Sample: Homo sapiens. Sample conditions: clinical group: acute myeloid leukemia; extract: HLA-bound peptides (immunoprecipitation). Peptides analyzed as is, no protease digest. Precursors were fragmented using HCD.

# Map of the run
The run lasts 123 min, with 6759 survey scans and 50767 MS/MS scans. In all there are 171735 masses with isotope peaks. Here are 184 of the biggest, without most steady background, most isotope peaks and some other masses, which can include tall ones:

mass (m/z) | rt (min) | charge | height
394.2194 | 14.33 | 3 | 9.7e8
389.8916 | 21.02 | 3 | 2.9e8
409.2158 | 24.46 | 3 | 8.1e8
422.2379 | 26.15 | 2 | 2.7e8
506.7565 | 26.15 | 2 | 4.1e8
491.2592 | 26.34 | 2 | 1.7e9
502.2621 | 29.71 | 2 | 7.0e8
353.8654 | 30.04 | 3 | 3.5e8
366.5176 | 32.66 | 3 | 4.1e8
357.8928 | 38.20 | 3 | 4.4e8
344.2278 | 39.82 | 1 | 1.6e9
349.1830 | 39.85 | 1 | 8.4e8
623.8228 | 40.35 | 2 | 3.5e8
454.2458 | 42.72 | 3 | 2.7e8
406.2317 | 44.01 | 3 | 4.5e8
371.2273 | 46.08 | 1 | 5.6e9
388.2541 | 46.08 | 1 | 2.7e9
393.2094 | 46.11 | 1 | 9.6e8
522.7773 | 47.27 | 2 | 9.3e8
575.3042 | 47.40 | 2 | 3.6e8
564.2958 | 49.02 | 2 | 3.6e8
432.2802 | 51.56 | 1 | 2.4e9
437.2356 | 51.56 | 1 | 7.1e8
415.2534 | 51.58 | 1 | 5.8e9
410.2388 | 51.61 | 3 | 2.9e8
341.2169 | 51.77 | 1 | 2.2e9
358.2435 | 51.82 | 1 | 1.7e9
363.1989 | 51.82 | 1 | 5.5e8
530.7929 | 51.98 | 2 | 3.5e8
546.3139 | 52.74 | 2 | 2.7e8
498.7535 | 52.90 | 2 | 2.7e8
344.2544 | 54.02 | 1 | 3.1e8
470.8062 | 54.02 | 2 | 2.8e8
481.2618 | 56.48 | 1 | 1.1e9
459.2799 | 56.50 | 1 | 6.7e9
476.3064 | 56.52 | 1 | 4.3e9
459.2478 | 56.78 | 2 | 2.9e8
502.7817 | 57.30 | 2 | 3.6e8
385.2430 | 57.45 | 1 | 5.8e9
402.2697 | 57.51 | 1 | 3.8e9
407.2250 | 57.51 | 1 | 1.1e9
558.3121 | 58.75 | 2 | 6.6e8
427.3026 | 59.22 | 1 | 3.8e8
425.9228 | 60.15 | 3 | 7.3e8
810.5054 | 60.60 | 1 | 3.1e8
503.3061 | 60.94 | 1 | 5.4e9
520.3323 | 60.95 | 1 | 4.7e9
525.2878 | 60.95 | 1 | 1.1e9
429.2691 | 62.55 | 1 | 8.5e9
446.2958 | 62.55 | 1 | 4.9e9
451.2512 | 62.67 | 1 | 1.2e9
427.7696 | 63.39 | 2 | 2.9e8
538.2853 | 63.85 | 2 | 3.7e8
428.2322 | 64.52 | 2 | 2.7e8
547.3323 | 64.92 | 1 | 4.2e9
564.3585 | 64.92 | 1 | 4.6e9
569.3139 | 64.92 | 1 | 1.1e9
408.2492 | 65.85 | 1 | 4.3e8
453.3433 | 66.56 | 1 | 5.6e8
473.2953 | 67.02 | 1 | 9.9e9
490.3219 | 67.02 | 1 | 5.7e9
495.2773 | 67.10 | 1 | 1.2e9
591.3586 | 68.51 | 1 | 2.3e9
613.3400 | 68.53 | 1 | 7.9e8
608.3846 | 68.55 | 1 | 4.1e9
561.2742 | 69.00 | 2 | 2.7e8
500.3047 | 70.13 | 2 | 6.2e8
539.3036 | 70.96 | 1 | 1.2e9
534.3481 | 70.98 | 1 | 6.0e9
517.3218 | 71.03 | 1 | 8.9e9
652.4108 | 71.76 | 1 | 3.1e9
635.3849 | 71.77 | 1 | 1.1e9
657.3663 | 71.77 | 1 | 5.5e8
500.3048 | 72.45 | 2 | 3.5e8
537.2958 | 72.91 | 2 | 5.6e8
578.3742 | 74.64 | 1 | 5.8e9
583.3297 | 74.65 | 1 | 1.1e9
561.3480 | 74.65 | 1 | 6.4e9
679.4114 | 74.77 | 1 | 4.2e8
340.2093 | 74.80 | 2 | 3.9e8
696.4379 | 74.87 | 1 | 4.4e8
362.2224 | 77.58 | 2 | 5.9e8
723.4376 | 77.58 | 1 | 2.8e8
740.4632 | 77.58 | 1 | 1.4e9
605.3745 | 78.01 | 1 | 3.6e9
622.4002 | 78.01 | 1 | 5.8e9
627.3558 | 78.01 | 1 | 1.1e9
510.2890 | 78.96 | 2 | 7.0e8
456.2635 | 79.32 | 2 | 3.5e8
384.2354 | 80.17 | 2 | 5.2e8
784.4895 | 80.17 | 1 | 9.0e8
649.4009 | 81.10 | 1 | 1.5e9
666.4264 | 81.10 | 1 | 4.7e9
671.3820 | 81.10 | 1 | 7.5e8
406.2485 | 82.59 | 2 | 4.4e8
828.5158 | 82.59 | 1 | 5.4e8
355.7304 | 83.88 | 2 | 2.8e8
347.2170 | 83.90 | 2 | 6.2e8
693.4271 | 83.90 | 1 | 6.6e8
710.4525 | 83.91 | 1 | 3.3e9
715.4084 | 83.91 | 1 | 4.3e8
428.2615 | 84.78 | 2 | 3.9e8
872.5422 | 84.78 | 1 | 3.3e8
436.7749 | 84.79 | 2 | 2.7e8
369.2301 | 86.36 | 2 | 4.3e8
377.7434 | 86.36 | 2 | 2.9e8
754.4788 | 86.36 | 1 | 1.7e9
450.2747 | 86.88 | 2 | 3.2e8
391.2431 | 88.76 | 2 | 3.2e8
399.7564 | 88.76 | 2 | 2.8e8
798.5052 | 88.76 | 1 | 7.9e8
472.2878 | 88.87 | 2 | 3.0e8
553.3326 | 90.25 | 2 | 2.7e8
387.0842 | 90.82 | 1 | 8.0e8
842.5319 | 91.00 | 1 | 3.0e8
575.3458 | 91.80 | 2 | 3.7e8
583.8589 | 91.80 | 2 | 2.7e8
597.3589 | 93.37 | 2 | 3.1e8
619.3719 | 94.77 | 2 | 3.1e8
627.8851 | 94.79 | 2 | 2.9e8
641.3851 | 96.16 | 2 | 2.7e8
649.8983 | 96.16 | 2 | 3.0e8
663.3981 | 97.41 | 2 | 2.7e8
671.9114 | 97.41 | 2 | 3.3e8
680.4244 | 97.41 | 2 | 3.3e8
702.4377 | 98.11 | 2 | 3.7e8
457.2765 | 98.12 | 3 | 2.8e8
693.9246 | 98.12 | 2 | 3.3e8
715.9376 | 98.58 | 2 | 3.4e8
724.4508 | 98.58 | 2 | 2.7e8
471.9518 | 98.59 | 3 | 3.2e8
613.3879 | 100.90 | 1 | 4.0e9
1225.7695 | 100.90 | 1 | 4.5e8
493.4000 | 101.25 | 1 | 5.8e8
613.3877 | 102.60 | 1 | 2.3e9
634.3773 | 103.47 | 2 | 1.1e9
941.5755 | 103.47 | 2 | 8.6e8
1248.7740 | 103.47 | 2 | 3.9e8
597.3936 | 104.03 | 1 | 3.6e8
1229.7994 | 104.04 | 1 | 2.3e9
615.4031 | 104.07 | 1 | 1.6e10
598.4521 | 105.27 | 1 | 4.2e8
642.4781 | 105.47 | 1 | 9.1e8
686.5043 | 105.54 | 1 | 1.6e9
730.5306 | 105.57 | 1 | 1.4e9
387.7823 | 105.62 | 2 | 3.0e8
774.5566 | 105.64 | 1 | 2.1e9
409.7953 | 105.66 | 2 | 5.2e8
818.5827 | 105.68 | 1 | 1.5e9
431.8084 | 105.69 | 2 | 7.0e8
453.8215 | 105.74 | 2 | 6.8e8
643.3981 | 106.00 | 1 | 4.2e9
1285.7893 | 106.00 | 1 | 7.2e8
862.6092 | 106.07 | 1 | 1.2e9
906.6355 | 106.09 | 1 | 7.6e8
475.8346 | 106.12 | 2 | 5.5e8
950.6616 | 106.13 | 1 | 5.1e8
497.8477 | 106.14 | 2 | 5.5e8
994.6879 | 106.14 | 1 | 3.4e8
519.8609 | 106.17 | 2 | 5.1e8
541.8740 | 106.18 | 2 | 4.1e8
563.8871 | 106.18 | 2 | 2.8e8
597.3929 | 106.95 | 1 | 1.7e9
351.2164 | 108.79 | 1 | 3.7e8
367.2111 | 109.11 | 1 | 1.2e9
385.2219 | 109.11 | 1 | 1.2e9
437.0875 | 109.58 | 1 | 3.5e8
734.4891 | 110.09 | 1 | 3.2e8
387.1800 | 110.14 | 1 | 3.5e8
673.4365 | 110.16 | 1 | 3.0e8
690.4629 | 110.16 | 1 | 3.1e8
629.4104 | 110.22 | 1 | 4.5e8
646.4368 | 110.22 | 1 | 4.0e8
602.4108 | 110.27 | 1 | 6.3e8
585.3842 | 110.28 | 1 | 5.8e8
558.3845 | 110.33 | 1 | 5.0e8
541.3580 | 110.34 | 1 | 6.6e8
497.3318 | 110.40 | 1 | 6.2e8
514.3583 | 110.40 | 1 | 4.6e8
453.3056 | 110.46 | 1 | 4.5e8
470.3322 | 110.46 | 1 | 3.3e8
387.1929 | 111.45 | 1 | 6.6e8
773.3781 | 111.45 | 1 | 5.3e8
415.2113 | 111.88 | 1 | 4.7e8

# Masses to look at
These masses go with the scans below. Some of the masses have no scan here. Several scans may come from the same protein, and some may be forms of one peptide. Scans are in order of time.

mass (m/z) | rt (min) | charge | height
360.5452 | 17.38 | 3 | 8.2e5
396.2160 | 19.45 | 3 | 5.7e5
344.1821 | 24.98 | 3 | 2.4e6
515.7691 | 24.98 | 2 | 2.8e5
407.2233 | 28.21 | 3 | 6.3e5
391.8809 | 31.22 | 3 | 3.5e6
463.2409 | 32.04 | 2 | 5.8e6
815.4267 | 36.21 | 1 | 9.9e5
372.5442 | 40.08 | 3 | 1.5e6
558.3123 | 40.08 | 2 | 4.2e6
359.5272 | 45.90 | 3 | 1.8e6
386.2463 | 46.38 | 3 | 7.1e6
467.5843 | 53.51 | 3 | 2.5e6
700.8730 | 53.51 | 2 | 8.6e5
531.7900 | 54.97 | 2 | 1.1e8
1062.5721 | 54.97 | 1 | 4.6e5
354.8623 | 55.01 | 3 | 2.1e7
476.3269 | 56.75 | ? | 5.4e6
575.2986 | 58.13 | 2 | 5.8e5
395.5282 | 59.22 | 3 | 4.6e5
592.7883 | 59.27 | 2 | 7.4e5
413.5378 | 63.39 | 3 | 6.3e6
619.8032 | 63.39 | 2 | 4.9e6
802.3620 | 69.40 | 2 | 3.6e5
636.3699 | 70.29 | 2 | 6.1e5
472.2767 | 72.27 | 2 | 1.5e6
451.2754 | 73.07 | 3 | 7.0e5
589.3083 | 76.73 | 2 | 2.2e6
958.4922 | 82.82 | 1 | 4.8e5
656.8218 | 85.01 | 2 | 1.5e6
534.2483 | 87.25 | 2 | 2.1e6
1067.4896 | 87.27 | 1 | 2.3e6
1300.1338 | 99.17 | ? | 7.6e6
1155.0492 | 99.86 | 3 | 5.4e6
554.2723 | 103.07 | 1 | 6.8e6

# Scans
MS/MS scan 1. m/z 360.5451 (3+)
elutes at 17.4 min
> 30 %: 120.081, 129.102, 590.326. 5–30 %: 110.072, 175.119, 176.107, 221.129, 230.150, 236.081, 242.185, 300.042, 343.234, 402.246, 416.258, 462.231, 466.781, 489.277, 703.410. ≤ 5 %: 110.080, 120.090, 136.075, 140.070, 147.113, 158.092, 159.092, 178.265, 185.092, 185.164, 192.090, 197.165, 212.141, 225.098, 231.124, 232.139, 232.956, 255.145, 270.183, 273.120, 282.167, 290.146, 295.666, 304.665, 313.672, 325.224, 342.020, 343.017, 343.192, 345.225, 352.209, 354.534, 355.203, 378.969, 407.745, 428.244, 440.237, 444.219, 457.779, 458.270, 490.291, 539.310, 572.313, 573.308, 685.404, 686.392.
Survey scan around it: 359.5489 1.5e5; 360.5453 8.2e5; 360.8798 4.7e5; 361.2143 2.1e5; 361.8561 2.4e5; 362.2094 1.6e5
Ions assigned: [(175.119, "y1"), (290.146, "y2"), (462.231, "y4"), (590.326, "y5"), (295.666, "y5^2"), (703.410, "y6"), (352.209, "y6^2"), (416.258, "y7^2"), (466.781, "y8^2"), (158.092, "y1-NH3"), (273.120, "y2-NH3"), (444.219, "y4-H2O"), (572.313, "y5-H2O"), (685.404, "y6-H2O"), (407.745, "y7-NH3^2"), (457.779, "y8-H2O^2"), (458.270, "y8-NH3^2"), (221.129, "a2"), (212.141, "int. TK-H2O"), (230.150, "int. TK"), (242.185, "int. KI"), (325.224, "int. TKI-H2O"), (343.234, "int. TKI"), (120.081, "Imm-F")]
Match: FTKIKTADR - confident

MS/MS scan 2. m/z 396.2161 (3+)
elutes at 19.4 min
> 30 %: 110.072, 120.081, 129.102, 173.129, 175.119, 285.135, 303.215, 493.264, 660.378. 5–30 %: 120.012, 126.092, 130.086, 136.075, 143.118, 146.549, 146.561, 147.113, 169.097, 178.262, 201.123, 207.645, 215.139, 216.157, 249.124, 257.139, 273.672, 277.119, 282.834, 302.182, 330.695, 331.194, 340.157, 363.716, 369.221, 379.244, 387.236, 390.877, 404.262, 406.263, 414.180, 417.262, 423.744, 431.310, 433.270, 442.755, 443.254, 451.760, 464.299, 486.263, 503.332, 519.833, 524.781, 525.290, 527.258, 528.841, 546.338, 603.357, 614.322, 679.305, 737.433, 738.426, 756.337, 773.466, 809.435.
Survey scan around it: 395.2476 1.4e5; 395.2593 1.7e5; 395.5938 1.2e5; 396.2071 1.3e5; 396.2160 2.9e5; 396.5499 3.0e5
Ions assigned: [(175.119, "y1"), (303.215, "y2"), (431.310, "y3"), (216.157, "y3^2"), (546.338, "y4"), (273.672, "y4^2"), (603.357, "y5"), (302.182, "y5^2"), (660.378, "y6"), (330.695, "y6^2"), (773.466, "y7"), (387.236, "y7^2"), (451.760, "y8^2"), (525.290, "y9^2"), (285.135, "b2"), (414.180, "b3"), (527.258, "b4"), (756.337, "b7"), (207.645, "y3-NH3^2"), (442.755, "y8-H2O^2"), (257.139, "a2"), (249.124, "int. FE-CO"), (277.119, "int. FE"), (110.072, "Imm-H"), (120.081, "Imm-F"), (443.254, "y8-H2O^2 isotope")]
Match: HFELGGDKKR - confident

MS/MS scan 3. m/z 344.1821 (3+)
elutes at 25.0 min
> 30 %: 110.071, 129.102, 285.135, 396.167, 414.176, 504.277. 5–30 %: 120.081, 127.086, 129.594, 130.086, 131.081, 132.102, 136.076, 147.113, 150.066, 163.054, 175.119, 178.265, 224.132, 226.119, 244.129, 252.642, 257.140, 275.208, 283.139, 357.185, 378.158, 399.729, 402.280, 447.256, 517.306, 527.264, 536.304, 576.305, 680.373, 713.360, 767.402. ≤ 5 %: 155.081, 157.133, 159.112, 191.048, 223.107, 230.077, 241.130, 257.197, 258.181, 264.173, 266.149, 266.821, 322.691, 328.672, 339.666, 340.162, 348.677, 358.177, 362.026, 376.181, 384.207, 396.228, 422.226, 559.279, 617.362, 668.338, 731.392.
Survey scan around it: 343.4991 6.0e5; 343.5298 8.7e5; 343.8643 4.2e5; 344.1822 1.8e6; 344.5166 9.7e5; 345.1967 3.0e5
Compared with scan 2, this peptide measures about 156.10 Da lighter. The peaks in common include scan 2's b2, b3 and b4. Shifted by that mass, divided by the ion's charge: that scan's y2 to 147.113 (y1 here), y3 to 275.208 (y2 here), y5 to 447.256 (y4 here), y5^2 to 224.132 (y4^2 here), y6 to 504.277 (y5 here).
Ions assigned: [(147.113, "y1"), (275.208, "y2"), (447.256, "y4"), (224.132, "y4^2"), (504.277, "y5"), (252.642, "y5^2"), (617.362, "y6"), (285.135, "b2"), (414.176, "b3"), (527.264, "b4"), (129.102, "y1-H2O"), (130.086, "y1-NH3"), (257.197, "y2-H2O"), (258.181, "y2-NH3"), (129.594, "y2-NH3^2"), (244.129, "y5-NH3^2"), (396.167, "b3-H2O"), (257.140, "a2"), (230.077, "int. GGD"), (110.071, "Imm-H"), (120.081, "Imm-F")]
Match: HFELGGDKK - confident

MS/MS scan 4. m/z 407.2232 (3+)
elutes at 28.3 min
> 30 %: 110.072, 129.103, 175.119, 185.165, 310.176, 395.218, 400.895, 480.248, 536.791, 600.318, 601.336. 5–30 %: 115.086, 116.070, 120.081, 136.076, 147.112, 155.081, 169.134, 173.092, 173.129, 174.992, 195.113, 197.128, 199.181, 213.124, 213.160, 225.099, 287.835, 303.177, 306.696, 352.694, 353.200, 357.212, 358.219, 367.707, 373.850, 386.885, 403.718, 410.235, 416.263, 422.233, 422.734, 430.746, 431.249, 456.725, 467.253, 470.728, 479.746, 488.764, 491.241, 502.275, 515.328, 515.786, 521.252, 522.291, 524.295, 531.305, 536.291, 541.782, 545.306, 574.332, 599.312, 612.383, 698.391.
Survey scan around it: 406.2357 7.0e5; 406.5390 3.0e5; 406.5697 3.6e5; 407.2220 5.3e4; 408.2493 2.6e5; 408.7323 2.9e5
Ions assigned: no ion series assigned
Match: unassigned

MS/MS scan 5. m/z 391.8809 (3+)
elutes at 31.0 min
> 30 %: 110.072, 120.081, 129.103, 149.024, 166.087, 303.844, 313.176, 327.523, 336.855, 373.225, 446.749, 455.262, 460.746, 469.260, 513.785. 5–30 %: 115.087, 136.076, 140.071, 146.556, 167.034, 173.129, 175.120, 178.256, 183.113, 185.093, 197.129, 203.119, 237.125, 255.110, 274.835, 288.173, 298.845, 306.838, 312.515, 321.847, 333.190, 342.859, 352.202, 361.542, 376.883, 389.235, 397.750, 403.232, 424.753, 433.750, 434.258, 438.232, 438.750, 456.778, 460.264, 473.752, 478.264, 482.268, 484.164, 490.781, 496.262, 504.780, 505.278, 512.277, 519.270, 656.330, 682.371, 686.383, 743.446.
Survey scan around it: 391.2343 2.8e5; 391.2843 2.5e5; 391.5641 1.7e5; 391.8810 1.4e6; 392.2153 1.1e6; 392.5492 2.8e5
Ions assigned: [(166.087, "y1"), (237.125, "y2"), (352.202, "b5^2"), (469.260, "b7^2"), (504.780, "b8^2"), (255.110, "b2-NH3"), (686.383, "b5-NH3"), (460.746, "b7-NH3^2"), (496.262, "b8-NH3^2"), (110.072, "Imm-H"), (120.081, "Imm-F")]
Match: DRFRKPHAF - fairly confident

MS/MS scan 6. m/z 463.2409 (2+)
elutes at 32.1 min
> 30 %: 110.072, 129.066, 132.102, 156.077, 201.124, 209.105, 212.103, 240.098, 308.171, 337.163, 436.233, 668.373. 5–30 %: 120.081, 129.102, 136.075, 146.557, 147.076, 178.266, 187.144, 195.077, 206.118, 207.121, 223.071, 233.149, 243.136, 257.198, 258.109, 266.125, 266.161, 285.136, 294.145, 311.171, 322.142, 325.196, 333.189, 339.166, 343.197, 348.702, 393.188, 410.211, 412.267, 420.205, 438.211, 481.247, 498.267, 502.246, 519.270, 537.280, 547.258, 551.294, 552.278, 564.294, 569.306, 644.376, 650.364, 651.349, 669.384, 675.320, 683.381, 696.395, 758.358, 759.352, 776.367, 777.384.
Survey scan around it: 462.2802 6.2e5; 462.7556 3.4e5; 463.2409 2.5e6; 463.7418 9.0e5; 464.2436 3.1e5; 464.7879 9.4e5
Ions assigned: [(132.102, "y1"), (233.149, "y2"), (498.267, "y4"), (569.306, "y5"), (668.373, "y6"), (258.109, "b2"), (343.197, "y3-H2O"), (551.294, "y5-H2O"), (552.278, "y5-NH3"), (650.364, "y6-H2O"), (651.349, "y6-NH3"), (240.098, "b2-H2O"), (339.166, "b3-H2O"), (547.258, "b5-H2O"), (675.320, "b6-H2O"), (776.367, "b7-H2O"), (308.171, "int. VAH"), (337.163, "int. AHQ"), (436.233, "int. QVAH"), (438.211, "int. AHQT"), (110.072, "Imm-H")]
Match: EQVAHQTI - confident

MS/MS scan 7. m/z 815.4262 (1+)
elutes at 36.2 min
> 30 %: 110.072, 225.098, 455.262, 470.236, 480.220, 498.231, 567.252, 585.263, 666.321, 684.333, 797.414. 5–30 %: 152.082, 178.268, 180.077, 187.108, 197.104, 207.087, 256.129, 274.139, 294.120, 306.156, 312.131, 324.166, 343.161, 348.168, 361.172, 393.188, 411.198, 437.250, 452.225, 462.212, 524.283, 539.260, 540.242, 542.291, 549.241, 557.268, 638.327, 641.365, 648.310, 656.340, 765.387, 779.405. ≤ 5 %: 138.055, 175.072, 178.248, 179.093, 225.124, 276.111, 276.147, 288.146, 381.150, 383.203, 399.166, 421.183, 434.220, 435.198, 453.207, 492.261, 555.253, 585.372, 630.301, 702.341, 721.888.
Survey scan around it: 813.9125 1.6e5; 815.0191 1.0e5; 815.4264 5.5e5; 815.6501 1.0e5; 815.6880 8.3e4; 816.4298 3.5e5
Ions assigned: [(455.262, "y4"), (542.291, "y5"), (641.365, "y6"), (175.072, "b2"), (274.139, "b3"), (361.172, "b4"), (498.231, "b5"), (585.263, "b6"), (684.333, "b7"), (437.250, "y4-H2O"), (524.283, "y5-H2O"), (343.161, "b4-H2O"), (480.220, "b5-H2O"), (567.252, "b6-H2O"), (666.321, "b7-H2O"), (470.236, "a5"), (557.268, "a6"), (656.340, "a7"), (797.414, "precursor-H2O"), (187.108, "int. SV"), (197.104, "int. SH-CO"), (207.087, "int. SH-H2O"), (225.098, "int. SH"), (294.120, "int. SHS-H2O"), (306.156, "int. VSH-H2O"), (312.131, "int. SHS"), (324.166, "int. VSH"), (411.198, "int. SVSH"), (110.072, "Imm-H")]
Match: SSVSHSVL - confident

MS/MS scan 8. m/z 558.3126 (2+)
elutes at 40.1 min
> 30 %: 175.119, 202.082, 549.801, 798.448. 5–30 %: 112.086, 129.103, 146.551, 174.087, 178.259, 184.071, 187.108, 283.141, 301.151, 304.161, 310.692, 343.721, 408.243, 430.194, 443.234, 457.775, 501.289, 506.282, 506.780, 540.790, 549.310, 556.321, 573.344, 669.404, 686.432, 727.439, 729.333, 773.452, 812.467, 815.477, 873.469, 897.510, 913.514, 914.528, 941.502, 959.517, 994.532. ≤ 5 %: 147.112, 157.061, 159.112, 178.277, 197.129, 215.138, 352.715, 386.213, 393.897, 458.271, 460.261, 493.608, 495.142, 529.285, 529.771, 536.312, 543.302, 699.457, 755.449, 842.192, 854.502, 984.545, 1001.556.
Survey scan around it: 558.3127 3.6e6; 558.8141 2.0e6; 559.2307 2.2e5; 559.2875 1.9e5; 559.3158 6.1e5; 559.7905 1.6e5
Ions assigned: [(175.119, "y1"), (304.161, "y2"), (460.261, "y3"), (573.344, "y4"), (686.432, "y5"), (343.721, "y5^2"), (815.477, "y6"), (408.243, "y6^2"), (914.528, "y7"), (457.775, "y7^2"), (1001.556, "y8"), (501.289, "y8^2"), (202.082, "b2"), (301.151, "b3"), (430.194, "b4"), (812.467, "b7"), (941.502, "b8"), (443.234, "y3-NH3"), (556.321, "y4-NH3"), (669.404, "y5-NH3"), (798.448, "y6-NH3"), (897.510, "y7-NH3"), (984.545, "y8-NH3"), (184.071, "b2-H2O"), (283.141, "b3-H2O"), (174.087, "a2"), (913.514, "a8"), (549.310, "precursor-H2O^2"), (549.801, "precursor-NH3^2"), (159.112, "int. SV-CO"), (187.108, "int. SV"), (112.086, "Imm-R-NH3")]
Match: NSVELIRER - confident

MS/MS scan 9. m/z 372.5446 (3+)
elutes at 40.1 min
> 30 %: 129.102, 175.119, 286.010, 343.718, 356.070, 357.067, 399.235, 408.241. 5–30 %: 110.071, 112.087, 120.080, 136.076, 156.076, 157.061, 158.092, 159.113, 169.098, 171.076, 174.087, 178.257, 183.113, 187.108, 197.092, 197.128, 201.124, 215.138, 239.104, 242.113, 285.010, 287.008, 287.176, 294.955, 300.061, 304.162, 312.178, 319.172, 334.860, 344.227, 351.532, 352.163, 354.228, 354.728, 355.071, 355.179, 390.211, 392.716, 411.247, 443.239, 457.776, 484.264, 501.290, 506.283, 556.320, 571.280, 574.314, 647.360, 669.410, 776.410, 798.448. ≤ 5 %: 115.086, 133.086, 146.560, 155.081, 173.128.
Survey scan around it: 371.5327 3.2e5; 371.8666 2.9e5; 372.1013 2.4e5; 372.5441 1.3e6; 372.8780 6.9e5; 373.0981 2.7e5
The same neutral mass as scan 8, at another charge and at about the same time. Recurring here: scan 8's y1, y2, y5^2, y6^2, y7^2 and y8^2.
Ions assigned: [(175.119, "y1"), (304.162, "y2"), (287.176, "y4^2"), (343.718, "y5^2"), (408.241, "y6^2"), (457.776, "y7^2"), (501.290, "y8^2"), (158.092, "y1-NH3"), (443.239, "y3-NH3"), (556.320, "y4-NH3"), (669.410, "y5-NH3"), (798.448, "y6-NH3"), (399.235, "y6-H2O^2"), (174.087, "a2"), (112.087, "Imm-R-NH3")]
Match: NSVELIRER - confident

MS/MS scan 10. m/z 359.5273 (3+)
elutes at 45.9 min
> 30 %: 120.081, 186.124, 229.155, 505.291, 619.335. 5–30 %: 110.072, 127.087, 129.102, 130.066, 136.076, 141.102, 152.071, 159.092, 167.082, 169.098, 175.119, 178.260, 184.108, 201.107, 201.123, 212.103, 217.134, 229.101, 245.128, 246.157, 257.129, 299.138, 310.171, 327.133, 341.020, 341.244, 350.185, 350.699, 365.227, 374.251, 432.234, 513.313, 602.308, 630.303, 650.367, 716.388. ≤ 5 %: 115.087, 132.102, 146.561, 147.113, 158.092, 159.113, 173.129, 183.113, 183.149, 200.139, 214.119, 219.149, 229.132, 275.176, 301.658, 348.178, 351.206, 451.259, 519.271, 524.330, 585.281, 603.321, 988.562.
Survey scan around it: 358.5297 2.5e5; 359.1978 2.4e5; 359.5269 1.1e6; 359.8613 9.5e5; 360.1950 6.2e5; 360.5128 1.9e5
Ions assigned: [(175.119, "y1"), (246.157, "y2"), (374.251, "y3"), (505.291, "y4"), (619.335, "y5"), (310.171, "y5^2"), (716.388, "y6"), (432.234, "y7^2"), (214.119, "b2"), (158.092, "y1-NH3"), (229.132, "y2-NH3"), (602.308, "y5-NH3"), (301.658, "y5-NH3^2"), (350.185, "y6-NH3^2"), (186.124, "a2"), (184.108, "int. PN-CO"), (200.139, "int. KA"), (212.103, "int. PN"), (217.134, "int. FP-CO"), (245.128, "int. FP"), (120.081, "Imm-F")]
Match: NVFPNMKAR - confident

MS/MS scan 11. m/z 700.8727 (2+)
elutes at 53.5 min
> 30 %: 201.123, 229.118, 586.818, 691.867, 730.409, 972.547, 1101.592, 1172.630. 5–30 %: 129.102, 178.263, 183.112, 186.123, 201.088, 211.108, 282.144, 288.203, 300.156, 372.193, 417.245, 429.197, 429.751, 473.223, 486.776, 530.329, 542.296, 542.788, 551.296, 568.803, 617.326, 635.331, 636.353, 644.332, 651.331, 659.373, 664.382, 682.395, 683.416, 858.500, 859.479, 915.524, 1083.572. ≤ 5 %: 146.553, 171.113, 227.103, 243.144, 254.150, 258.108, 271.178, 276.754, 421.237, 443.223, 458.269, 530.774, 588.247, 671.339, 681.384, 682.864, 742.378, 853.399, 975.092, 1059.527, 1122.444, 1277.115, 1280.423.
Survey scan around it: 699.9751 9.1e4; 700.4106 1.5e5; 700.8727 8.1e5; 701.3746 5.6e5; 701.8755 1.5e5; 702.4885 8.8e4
Ions assigned: [(288.203, "y2"), (417.245, "y3"), (530.329, "y4"), (659.373, "y5"), (730.409, "y6"), (858.500, "y7"), (429.751, "y7^2"), (915.524, "y8"), (458.269, "y8^2"), (972.547, "y9"), (486.776, "y9^2"), (1101.592, "y10"), (551.296, "y10^2"), (1172.630, "y11"), (586.818, "y11^2"), (636.353, "y12^2"), (229.118, "b2"), (300.156, "b3"), (429.197, "b4"), (671.339, "b7"), (742.378, "b8"), (635.331, "b12^2"), (271.178, "y2-NH3"), (421.237, "y7-NH3^2"), (1083.572, "y10-H2O"), (542.296, "y10-H2O^2"), (542.788, "y10-NH3^2"), (211.108, "b2-H2O"), (282.144, "b3-H2O"), (853.399, "b9-H2O"), (201.123, "a2"), (691.867, "precursor-H2O^2"), (171.113, "int. VA"), (186.123, "int. GK"), (201.088, "int. AE"), (243.144, "int. GGK"), (258.108, "int. AEG")]
Match: EVAEGGKAELERL - confident

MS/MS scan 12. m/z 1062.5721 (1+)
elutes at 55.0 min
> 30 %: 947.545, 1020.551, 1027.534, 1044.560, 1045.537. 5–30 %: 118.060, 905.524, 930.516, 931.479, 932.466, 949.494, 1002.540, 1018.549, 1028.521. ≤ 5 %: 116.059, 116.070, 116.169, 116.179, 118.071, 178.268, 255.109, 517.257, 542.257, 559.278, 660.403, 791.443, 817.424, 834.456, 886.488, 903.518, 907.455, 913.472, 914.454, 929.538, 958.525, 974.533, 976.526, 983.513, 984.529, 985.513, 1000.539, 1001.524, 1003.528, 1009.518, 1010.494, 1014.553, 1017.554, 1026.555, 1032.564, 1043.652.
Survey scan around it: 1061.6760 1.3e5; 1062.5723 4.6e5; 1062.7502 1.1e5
Ions assigned: [(660.403, "y6"), (791.443, "y7"), (947.545, "y8"), (559.278, "b4"), (931.479, "b8"), (929.538, "y8-H2O"), (930.516, "y8-NH3"), (542.257, "b4-NH3"), (913.472, "b8-H2O"), (914.454, "b8-NH3"), (1044.560, "precursor-H2O"), (1045.537, "precursor-NH3")]
Match: DRMRLSTAL - confident

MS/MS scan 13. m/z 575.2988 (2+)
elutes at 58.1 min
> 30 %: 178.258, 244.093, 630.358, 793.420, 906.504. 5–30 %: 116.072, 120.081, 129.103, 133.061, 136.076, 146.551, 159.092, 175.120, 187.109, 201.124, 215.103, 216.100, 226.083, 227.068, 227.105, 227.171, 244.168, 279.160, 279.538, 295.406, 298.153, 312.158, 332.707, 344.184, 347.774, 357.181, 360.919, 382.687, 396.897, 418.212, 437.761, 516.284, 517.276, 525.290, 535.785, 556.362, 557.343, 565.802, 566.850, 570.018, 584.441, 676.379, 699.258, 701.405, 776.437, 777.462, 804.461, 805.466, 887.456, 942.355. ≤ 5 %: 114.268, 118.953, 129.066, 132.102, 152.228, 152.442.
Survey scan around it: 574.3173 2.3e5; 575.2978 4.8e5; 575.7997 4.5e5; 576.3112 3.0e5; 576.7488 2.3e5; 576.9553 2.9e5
Ions assigned: [(175.120, "y1"), (418.212, "y3"), (517.276, "y4"), (630.358, "y5"), (793.420, "y6"), (906.504, "y7"), (244.093, "b2"), (357.181, "b3"), (226.083, "b2-H2O"), (227.068, "b2-NH3"), (216.100, "a2"), (136.076, "Imm-Y")]
Match: DQIYLVNER - confident

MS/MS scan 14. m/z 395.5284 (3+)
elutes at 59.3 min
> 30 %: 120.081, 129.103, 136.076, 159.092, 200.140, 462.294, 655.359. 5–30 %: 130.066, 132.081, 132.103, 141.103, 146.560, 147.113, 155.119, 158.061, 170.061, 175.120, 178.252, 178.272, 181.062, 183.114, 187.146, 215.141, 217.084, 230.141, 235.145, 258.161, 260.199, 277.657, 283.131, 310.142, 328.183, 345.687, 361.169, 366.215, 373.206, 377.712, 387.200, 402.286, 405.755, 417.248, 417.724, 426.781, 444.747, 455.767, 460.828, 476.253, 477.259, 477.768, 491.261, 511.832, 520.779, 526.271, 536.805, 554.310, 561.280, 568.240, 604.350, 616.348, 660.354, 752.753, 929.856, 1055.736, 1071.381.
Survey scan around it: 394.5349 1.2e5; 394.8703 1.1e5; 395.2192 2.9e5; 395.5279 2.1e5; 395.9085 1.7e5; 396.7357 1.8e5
Ions assigned: [(132.103, "y1"), (417.248, "y3"), (554.310, "y4"), (277.657, "y4^2"), (655.359, "y5"), (328.183, "y5^2"), (377.712, "y6^2"), (526.271, "y8-H2O^2"), (217.084, "a2"), (159.092, "Imm-W")]
Match: DEWVTHERL - confident

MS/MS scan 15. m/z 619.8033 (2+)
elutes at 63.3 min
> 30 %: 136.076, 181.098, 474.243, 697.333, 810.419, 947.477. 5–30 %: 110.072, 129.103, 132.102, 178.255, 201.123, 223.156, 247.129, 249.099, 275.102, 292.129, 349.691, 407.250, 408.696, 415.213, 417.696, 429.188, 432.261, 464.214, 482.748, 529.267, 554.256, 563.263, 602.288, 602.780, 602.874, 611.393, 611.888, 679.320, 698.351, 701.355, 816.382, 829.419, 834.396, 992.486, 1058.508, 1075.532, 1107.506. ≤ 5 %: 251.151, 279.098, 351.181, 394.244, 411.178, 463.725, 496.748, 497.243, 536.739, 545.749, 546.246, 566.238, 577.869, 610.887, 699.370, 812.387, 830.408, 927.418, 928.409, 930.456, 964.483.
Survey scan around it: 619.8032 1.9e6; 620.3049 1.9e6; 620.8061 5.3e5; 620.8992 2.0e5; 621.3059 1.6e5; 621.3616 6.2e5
Ions assigned: [(132.102, "y1"), (247.129, "y2"), (697.333, "y5"), (810.419, "y6"), (947.477, "y7"), (474.243, "y7^2"), (1075.532, "y8"), (292.129, "b2"), (429.188, "b3"), (349.691, "b5^2"), (829.419, "b6"), (415.213, "b6^2"), (992.486, "b7"), (496.748, "b7^2"), (1107.506, "b8"), (554.256, "b8^2"), (679.320, "y5-H2O"), (930.456, "y7-NH3"), (1058.508, "y8-NH3"), (529.267, "y8-H2O^2"), (275.102, "b2-NH3"), (411.178, "b3-H2O"), (812.387, "b6-NH3"), (545.749, "b8-NH3^2"), (964.483, "a7"), (223.156, "int. HI-CO"), (251.151, "int. HI"), (279.098, "int. YD"), (407.250, "int. HIR"), (566.238, "int. RMYD"), (110.072, "Imm-H"), (136.076, "Imm-Y"), (546.246, "b8-NH3^2 isotope")]
Match: YQHIRMYDL - confident

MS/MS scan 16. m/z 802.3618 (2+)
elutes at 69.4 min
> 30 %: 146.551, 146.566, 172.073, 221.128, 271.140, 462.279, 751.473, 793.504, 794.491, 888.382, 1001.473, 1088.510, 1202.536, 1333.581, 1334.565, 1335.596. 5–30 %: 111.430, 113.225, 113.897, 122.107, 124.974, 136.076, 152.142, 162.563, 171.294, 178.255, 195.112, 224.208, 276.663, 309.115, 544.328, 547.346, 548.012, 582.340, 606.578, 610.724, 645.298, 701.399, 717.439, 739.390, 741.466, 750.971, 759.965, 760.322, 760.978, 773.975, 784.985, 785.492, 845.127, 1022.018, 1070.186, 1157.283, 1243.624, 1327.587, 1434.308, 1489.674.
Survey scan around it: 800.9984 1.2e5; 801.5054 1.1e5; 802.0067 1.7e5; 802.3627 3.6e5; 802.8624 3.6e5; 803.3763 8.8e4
Ions assigned: [(645.298, "y5"), (760.322, "y6"), (888.382, "y7"), (1001.473, "y8"), (1088.510, "y9"), (1202.536, "y10"), (1333.581, "y11"), (1489.674, "y13"), (172.073, "b2"), (271.140, "b3"), (1335.596, "b12"), (136.076, "Imm-Y")]
Match: NGVMNSLQDRYGSY - confident

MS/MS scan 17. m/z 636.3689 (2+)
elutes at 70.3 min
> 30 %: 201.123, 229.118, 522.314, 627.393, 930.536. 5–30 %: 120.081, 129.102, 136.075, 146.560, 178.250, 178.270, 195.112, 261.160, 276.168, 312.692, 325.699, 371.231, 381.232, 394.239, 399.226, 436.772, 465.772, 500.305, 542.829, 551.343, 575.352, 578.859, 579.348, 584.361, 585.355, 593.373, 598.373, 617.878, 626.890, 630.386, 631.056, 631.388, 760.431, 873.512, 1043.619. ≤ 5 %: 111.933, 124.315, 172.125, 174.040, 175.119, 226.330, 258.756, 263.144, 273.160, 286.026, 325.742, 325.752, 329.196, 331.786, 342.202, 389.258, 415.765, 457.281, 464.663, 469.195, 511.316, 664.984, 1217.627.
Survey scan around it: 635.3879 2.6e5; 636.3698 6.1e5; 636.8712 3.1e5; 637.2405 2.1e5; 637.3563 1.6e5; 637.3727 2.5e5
Ions assigned: [(175.119, "y1"), (276.168, "y2"), (631.388, "y5"), (760.431, "y6"), (873.512, "y7"), (930.536, "y8"), (465.772, "y8^2"), (1043.619, "y9"), (522.314, "y9^2"), (578.859, "y10^2"), (229.118, "b2"), (342.202, "b3"), (399.226, "b4"), (201.123, "a2"), (371.231, "a4")]
Match: DLIGLENKITR - confident

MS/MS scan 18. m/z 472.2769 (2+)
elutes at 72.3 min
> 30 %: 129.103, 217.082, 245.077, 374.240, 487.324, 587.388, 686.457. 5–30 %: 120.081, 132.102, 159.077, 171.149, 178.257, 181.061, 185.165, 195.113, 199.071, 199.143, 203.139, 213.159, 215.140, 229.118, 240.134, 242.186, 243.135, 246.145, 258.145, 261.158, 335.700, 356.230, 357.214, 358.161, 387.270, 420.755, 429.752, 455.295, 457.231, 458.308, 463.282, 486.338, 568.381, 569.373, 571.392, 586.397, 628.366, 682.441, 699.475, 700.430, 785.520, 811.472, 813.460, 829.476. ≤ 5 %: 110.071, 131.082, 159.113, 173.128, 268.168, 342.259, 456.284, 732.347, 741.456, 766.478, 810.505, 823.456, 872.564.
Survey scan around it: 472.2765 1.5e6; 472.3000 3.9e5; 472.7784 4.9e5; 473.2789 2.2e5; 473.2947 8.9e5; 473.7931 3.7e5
Ions assigned: [(132.102, "y1"), (246.145, "y2"), (374.240, "y3"), (487.324, "y4"), (586.397, "y5"), (699.475, "y6"), (245.077, "b2"), (358.161, "b3"), (457.231, "b4"), (229.118, "y2-NH3"), (356.230, "y3-H2O"), (357.214, "y3-NH3"), (810.505, "y7-H2O"), (217.082, "a2"), (455.295, "int. VLKN")]
Match: DEIVLKNL - confident

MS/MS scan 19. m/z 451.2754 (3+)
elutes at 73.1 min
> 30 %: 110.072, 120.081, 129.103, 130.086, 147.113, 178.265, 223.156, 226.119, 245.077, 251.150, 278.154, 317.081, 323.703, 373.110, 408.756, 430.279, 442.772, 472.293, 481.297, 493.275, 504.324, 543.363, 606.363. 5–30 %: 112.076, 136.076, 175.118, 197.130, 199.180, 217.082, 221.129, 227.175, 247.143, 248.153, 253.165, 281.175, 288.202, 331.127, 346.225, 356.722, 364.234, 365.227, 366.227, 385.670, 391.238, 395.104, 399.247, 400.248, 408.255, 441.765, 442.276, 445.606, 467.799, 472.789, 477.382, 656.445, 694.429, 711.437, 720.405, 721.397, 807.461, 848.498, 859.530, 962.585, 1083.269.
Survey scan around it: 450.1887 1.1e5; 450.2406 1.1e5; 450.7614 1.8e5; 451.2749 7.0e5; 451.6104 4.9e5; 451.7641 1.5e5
Ions assigned: [(147.113, "y1"), (278.154, "y2"), (391.238, "y3"), (504.324, "y4"), (430.279, "y7^2"), (251.150, "b2"), (364.234, "b3"), (493.275, "b4"), (247.143, "b4^2"), (606.363, "b5"), (720.405, "b6"), (848.498, "b7"), (481.297, "b8^2"), (129.103, "y1-H2O"), (130.086, "y1-NH3"), (346.225, "b3-H2O"), (472.293, "b8-H2O^2"), (472.789, "b8-NH3^2"), (223.156, "a2"), (445.606, "precursor-NH3^3"), (199.180, "int. LL-CO"), (227.175, "int. LL"), (110.072, "Imm-H")]
Match: HLLELNKLIMK - confident

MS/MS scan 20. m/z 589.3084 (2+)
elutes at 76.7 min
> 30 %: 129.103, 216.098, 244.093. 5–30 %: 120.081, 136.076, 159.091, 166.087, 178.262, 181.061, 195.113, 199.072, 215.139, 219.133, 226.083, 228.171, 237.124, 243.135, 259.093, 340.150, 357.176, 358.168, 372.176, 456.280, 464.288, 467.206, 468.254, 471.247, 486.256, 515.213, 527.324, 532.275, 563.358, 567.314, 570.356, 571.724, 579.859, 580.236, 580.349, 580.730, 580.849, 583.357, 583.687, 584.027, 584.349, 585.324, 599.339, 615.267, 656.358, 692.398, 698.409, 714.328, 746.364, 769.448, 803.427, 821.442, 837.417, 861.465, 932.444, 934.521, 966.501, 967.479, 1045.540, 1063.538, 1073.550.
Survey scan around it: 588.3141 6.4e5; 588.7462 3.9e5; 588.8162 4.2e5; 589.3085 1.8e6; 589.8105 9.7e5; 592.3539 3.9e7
Ions assigned: [(166.087, "y1"), (237.124, "y2"), (464.288, "y4"), (563.358, "y5"), (692.398, "y6"), (821.442, "y7"), (934.521, "y8"), (244.093, "b2"), (357.176, "b3"), (615.267, "b5"), (714.328, "b6"), (471.247, "b8^2"), (803.427, "y7-H2O"), (1045.540, "y9-H2O"), (226.083, "b2-H2O"), (340.150, "b3-NH3"), (216.098, "a2"), (215.139, "int. EI-CO"), (228.171, "int. VK"), (243.135, "int. EI"), (259.093, "int. EE"), (372.176, "int. EIE"), (456.280, "int. EVKV"), (486.256, "int. EEVK"), (120.081, "Imm-F")]
Match: NEIEEVKVAF - confident

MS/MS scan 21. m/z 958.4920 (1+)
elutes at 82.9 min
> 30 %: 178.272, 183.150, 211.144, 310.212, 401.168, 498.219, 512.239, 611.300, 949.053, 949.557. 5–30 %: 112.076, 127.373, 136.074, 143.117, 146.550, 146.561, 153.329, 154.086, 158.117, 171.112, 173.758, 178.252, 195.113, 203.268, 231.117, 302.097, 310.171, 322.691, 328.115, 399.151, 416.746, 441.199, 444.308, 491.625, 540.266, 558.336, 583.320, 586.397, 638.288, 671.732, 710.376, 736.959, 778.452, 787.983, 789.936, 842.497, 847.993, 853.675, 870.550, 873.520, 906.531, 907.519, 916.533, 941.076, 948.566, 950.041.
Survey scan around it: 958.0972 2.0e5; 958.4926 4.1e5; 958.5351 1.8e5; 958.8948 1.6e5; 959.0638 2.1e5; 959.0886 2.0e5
Ions assigned: [(558.336, "y5"), (171.112, "b2"), (401.168, "b4"), (498.219, "b5"), (611.300, "b6"), (710.376, "b7"), (231.117, "y2-H2O"), (143.117, "a2"), (302.097, "int. ADD"), (310.212, "int. PIV"), (328.115, "int. DDP"), (399.151, "int. ADDP"), (441.199, "int. DDPI")]
Match: VADDPIVMV - confident

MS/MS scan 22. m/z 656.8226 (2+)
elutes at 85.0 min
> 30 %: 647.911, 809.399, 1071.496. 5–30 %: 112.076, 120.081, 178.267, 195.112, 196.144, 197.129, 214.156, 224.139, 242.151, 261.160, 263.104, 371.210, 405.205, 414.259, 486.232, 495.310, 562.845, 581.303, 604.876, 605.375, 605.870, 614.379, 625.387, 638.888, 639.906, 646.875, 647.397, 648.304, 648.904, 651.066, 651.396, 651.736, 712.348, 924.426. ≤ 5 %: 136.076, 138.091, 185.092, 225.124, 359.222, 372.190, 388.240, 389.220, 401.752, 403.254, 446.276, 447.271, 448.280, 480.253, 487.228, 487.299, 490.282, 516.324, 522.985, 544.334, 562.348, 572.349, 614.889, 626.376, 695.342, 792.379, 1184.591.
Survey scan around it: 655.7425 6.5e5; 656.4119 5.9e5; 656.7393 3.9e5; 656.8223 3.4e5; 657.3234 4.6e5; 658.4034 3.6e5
Ions assigned: [(480.253, "y4"), (581.303, "y5"), (712.348, "y6"), (809.399, "y7"), (405.205, "y7^2"), (924.426, "y8"), (1071.496, "y9"), (1184.591, "y10"), (242.151, "b2"), (389.220, "b3"), (792.379, "y7-NH3"), (224.139, "b2-H2O"), (225.124, "b2-NH3"), (371.210, "b3-H2O"), (372.190, "b3-NH3"), (486.232, "b4-H2O"), (214.156, "a2"), (648.304, "precursor-NH3^2"), (261.160, "int. LF"), (263.104, "int. FD"), (120.081, "Imm-F")]
Match: QLFDPMTGTFR - confident

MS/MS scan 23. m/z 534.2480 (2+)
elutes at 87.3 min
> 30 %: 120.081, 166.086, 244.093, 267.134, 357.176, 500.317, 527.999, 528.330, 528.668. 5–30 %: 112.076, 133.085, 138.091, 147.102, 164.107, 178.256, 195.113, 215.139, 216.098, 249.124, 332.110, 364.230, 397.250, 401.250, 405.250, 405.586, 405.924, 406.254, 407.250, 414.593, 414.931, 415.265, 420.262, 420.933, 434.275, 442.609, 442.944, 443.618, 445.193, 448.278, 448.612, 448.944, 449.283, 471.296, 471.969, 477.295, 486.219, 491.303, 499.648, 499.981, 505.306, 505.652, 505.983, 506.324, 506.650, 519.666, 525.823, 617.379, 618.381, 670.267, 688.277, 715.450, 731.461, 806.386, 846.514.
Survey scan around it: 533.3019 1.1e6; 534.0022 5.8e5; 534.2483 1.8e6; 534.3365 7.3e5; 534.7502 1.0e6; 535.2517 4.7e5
Ions assigned: [(166.086, "y1"), (267.134, "y2"), (244.093, "b2"), (357.176, "b3"), (486.219, "b4"), (688.277, "b6"), (249.124, "y2-H2O"), (806.386, "y7-H2O"), (670.267, "b6-H2O"), (216.098, "a2"), (332.110, "int. ESD"), (445.193, "int. LESD"), (120.081, "Imm-F")]
Match: NELESDLTF - fairly confident

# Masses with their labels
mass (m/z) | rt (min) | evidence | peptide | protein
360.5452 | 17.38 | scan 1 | FTKIKTADR | CDC37
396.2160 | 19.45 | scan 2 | HFELGGDKKR | RPL36A (or a close relative)
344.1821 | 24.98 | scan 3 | HFELGGDKK | RPL36A (or a close relative)
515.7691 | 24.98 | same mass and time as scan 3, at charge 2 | HFELGGDKK | RPL36A (or a close relative)
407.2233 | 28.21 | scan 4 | unassigned | -
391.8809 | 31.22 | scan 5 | DRFRKPHAF | RFX7
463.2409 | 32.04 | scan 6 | EQVAHQTI | CDC37
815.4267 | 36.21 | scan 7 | SSVSHSVL | ARFGAP2
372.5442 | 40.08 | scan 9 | NSVELIRER | SLC7A6OS
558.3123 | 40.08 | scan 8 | NSVELIRER | SLC7A6OS
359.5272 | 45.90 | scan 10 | NVFPNMKAR | RFX7
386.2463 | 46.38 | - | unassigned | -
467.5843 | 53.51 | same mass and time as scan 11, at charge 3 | EVAEGGKAELERL | CDC37
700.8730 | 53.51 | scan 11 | EVAEGGKAELERL | CDC37
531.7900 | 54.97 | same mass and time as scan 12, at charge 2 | DRMRLSTAL | CENPH
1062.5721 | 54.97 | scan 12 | DRMRLSTAL | CENPH
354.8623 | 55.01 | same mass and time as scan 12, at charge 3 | DRMRLSTAL | CENPH
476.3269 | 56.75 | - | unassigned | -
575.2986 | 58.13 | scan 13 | DQIYLVNER | EP400
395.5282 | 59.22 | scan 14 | DEWVTHERL | KAT5
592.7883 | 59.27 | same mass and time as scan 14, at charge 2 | DEWVTHERL | KAT5
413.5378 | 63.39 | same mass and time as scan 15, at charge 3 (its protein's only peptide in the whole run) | YQHIRMYDL | MLST8 (rests on one peptide)
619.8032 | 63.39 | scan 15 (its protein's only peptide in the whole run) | YQHIRMYDL | MLST8 (rests on one peptide)
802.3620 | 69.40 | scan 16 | NGVMNSLQDRYGSY | ARFGAP2
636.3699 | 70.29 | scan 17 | DLIGLENKITR | EP400
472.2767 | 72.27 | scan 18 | DEIVLKNL | MTO1
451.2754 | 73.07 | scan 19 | HLLELNKLIMK | CENPH
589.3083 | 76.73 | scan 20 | NEIEEVKVAF | CENPH
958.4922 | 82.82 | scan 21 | VADDPIVMV | GTF2E1
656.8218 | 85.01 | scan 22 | QLFDPMTGTFR | GTF2E1
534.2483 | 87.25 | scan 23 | NELESDLTF | PDXDC1
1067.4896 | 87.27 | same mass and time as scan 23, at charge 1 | NELESDLTF | PDXDC1
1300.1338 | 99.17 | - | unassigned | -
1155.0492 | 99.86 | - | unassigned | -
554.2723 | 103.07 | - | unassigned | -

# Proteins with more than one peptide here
- Scans 1, 6 and 11: 3 peptides of Hsp90 co-chaperone Cdc37 (CDC37, Q16543). These scans cover residues 72-84, 207-214 and 238-246 of its 378 residues.
- Scans 2 and 3: 2 peptides of Large ribosomal subunit protein eL42 (RPL36A, P83881). These scans cover residues 90-99 of its 106 residues. Each could also come from a close relative.
- Scans 5 and 10: 2 peptides of DNA-binding protein RFX7 (RFX7, Q2KHR2). These scans cover residues 156-164 and 1092-1100 of its 1460 residues.
- Scans 7 and 16: 2 peptides of ADP-ribosylation factor GTPase-activating protein 2 (ARFGAP2, Q8N6H7). These scans cover residues 314-321 and 508-521 of its 521 residues.
- Scans 12, 19 and 20: 3 peptides of Centromere protein H (CENPH, Q9H3R5). These scans cover residues 87-96, 104-112 and 132-142 of its 247 residues.
- Scans 13 and 17: 2 peptides of E1A-binding protein p400 (EP400, Q96L91). These scans cover residues 1414-1424 and 1751-1759 of its 3159 residues.
- Scans 21 and 22: 2 peptides of General transcription factor IIE subunit 1 (GTF2E1, P29083). These scans cover residues 143-153 and 390-398 of its 439 residues.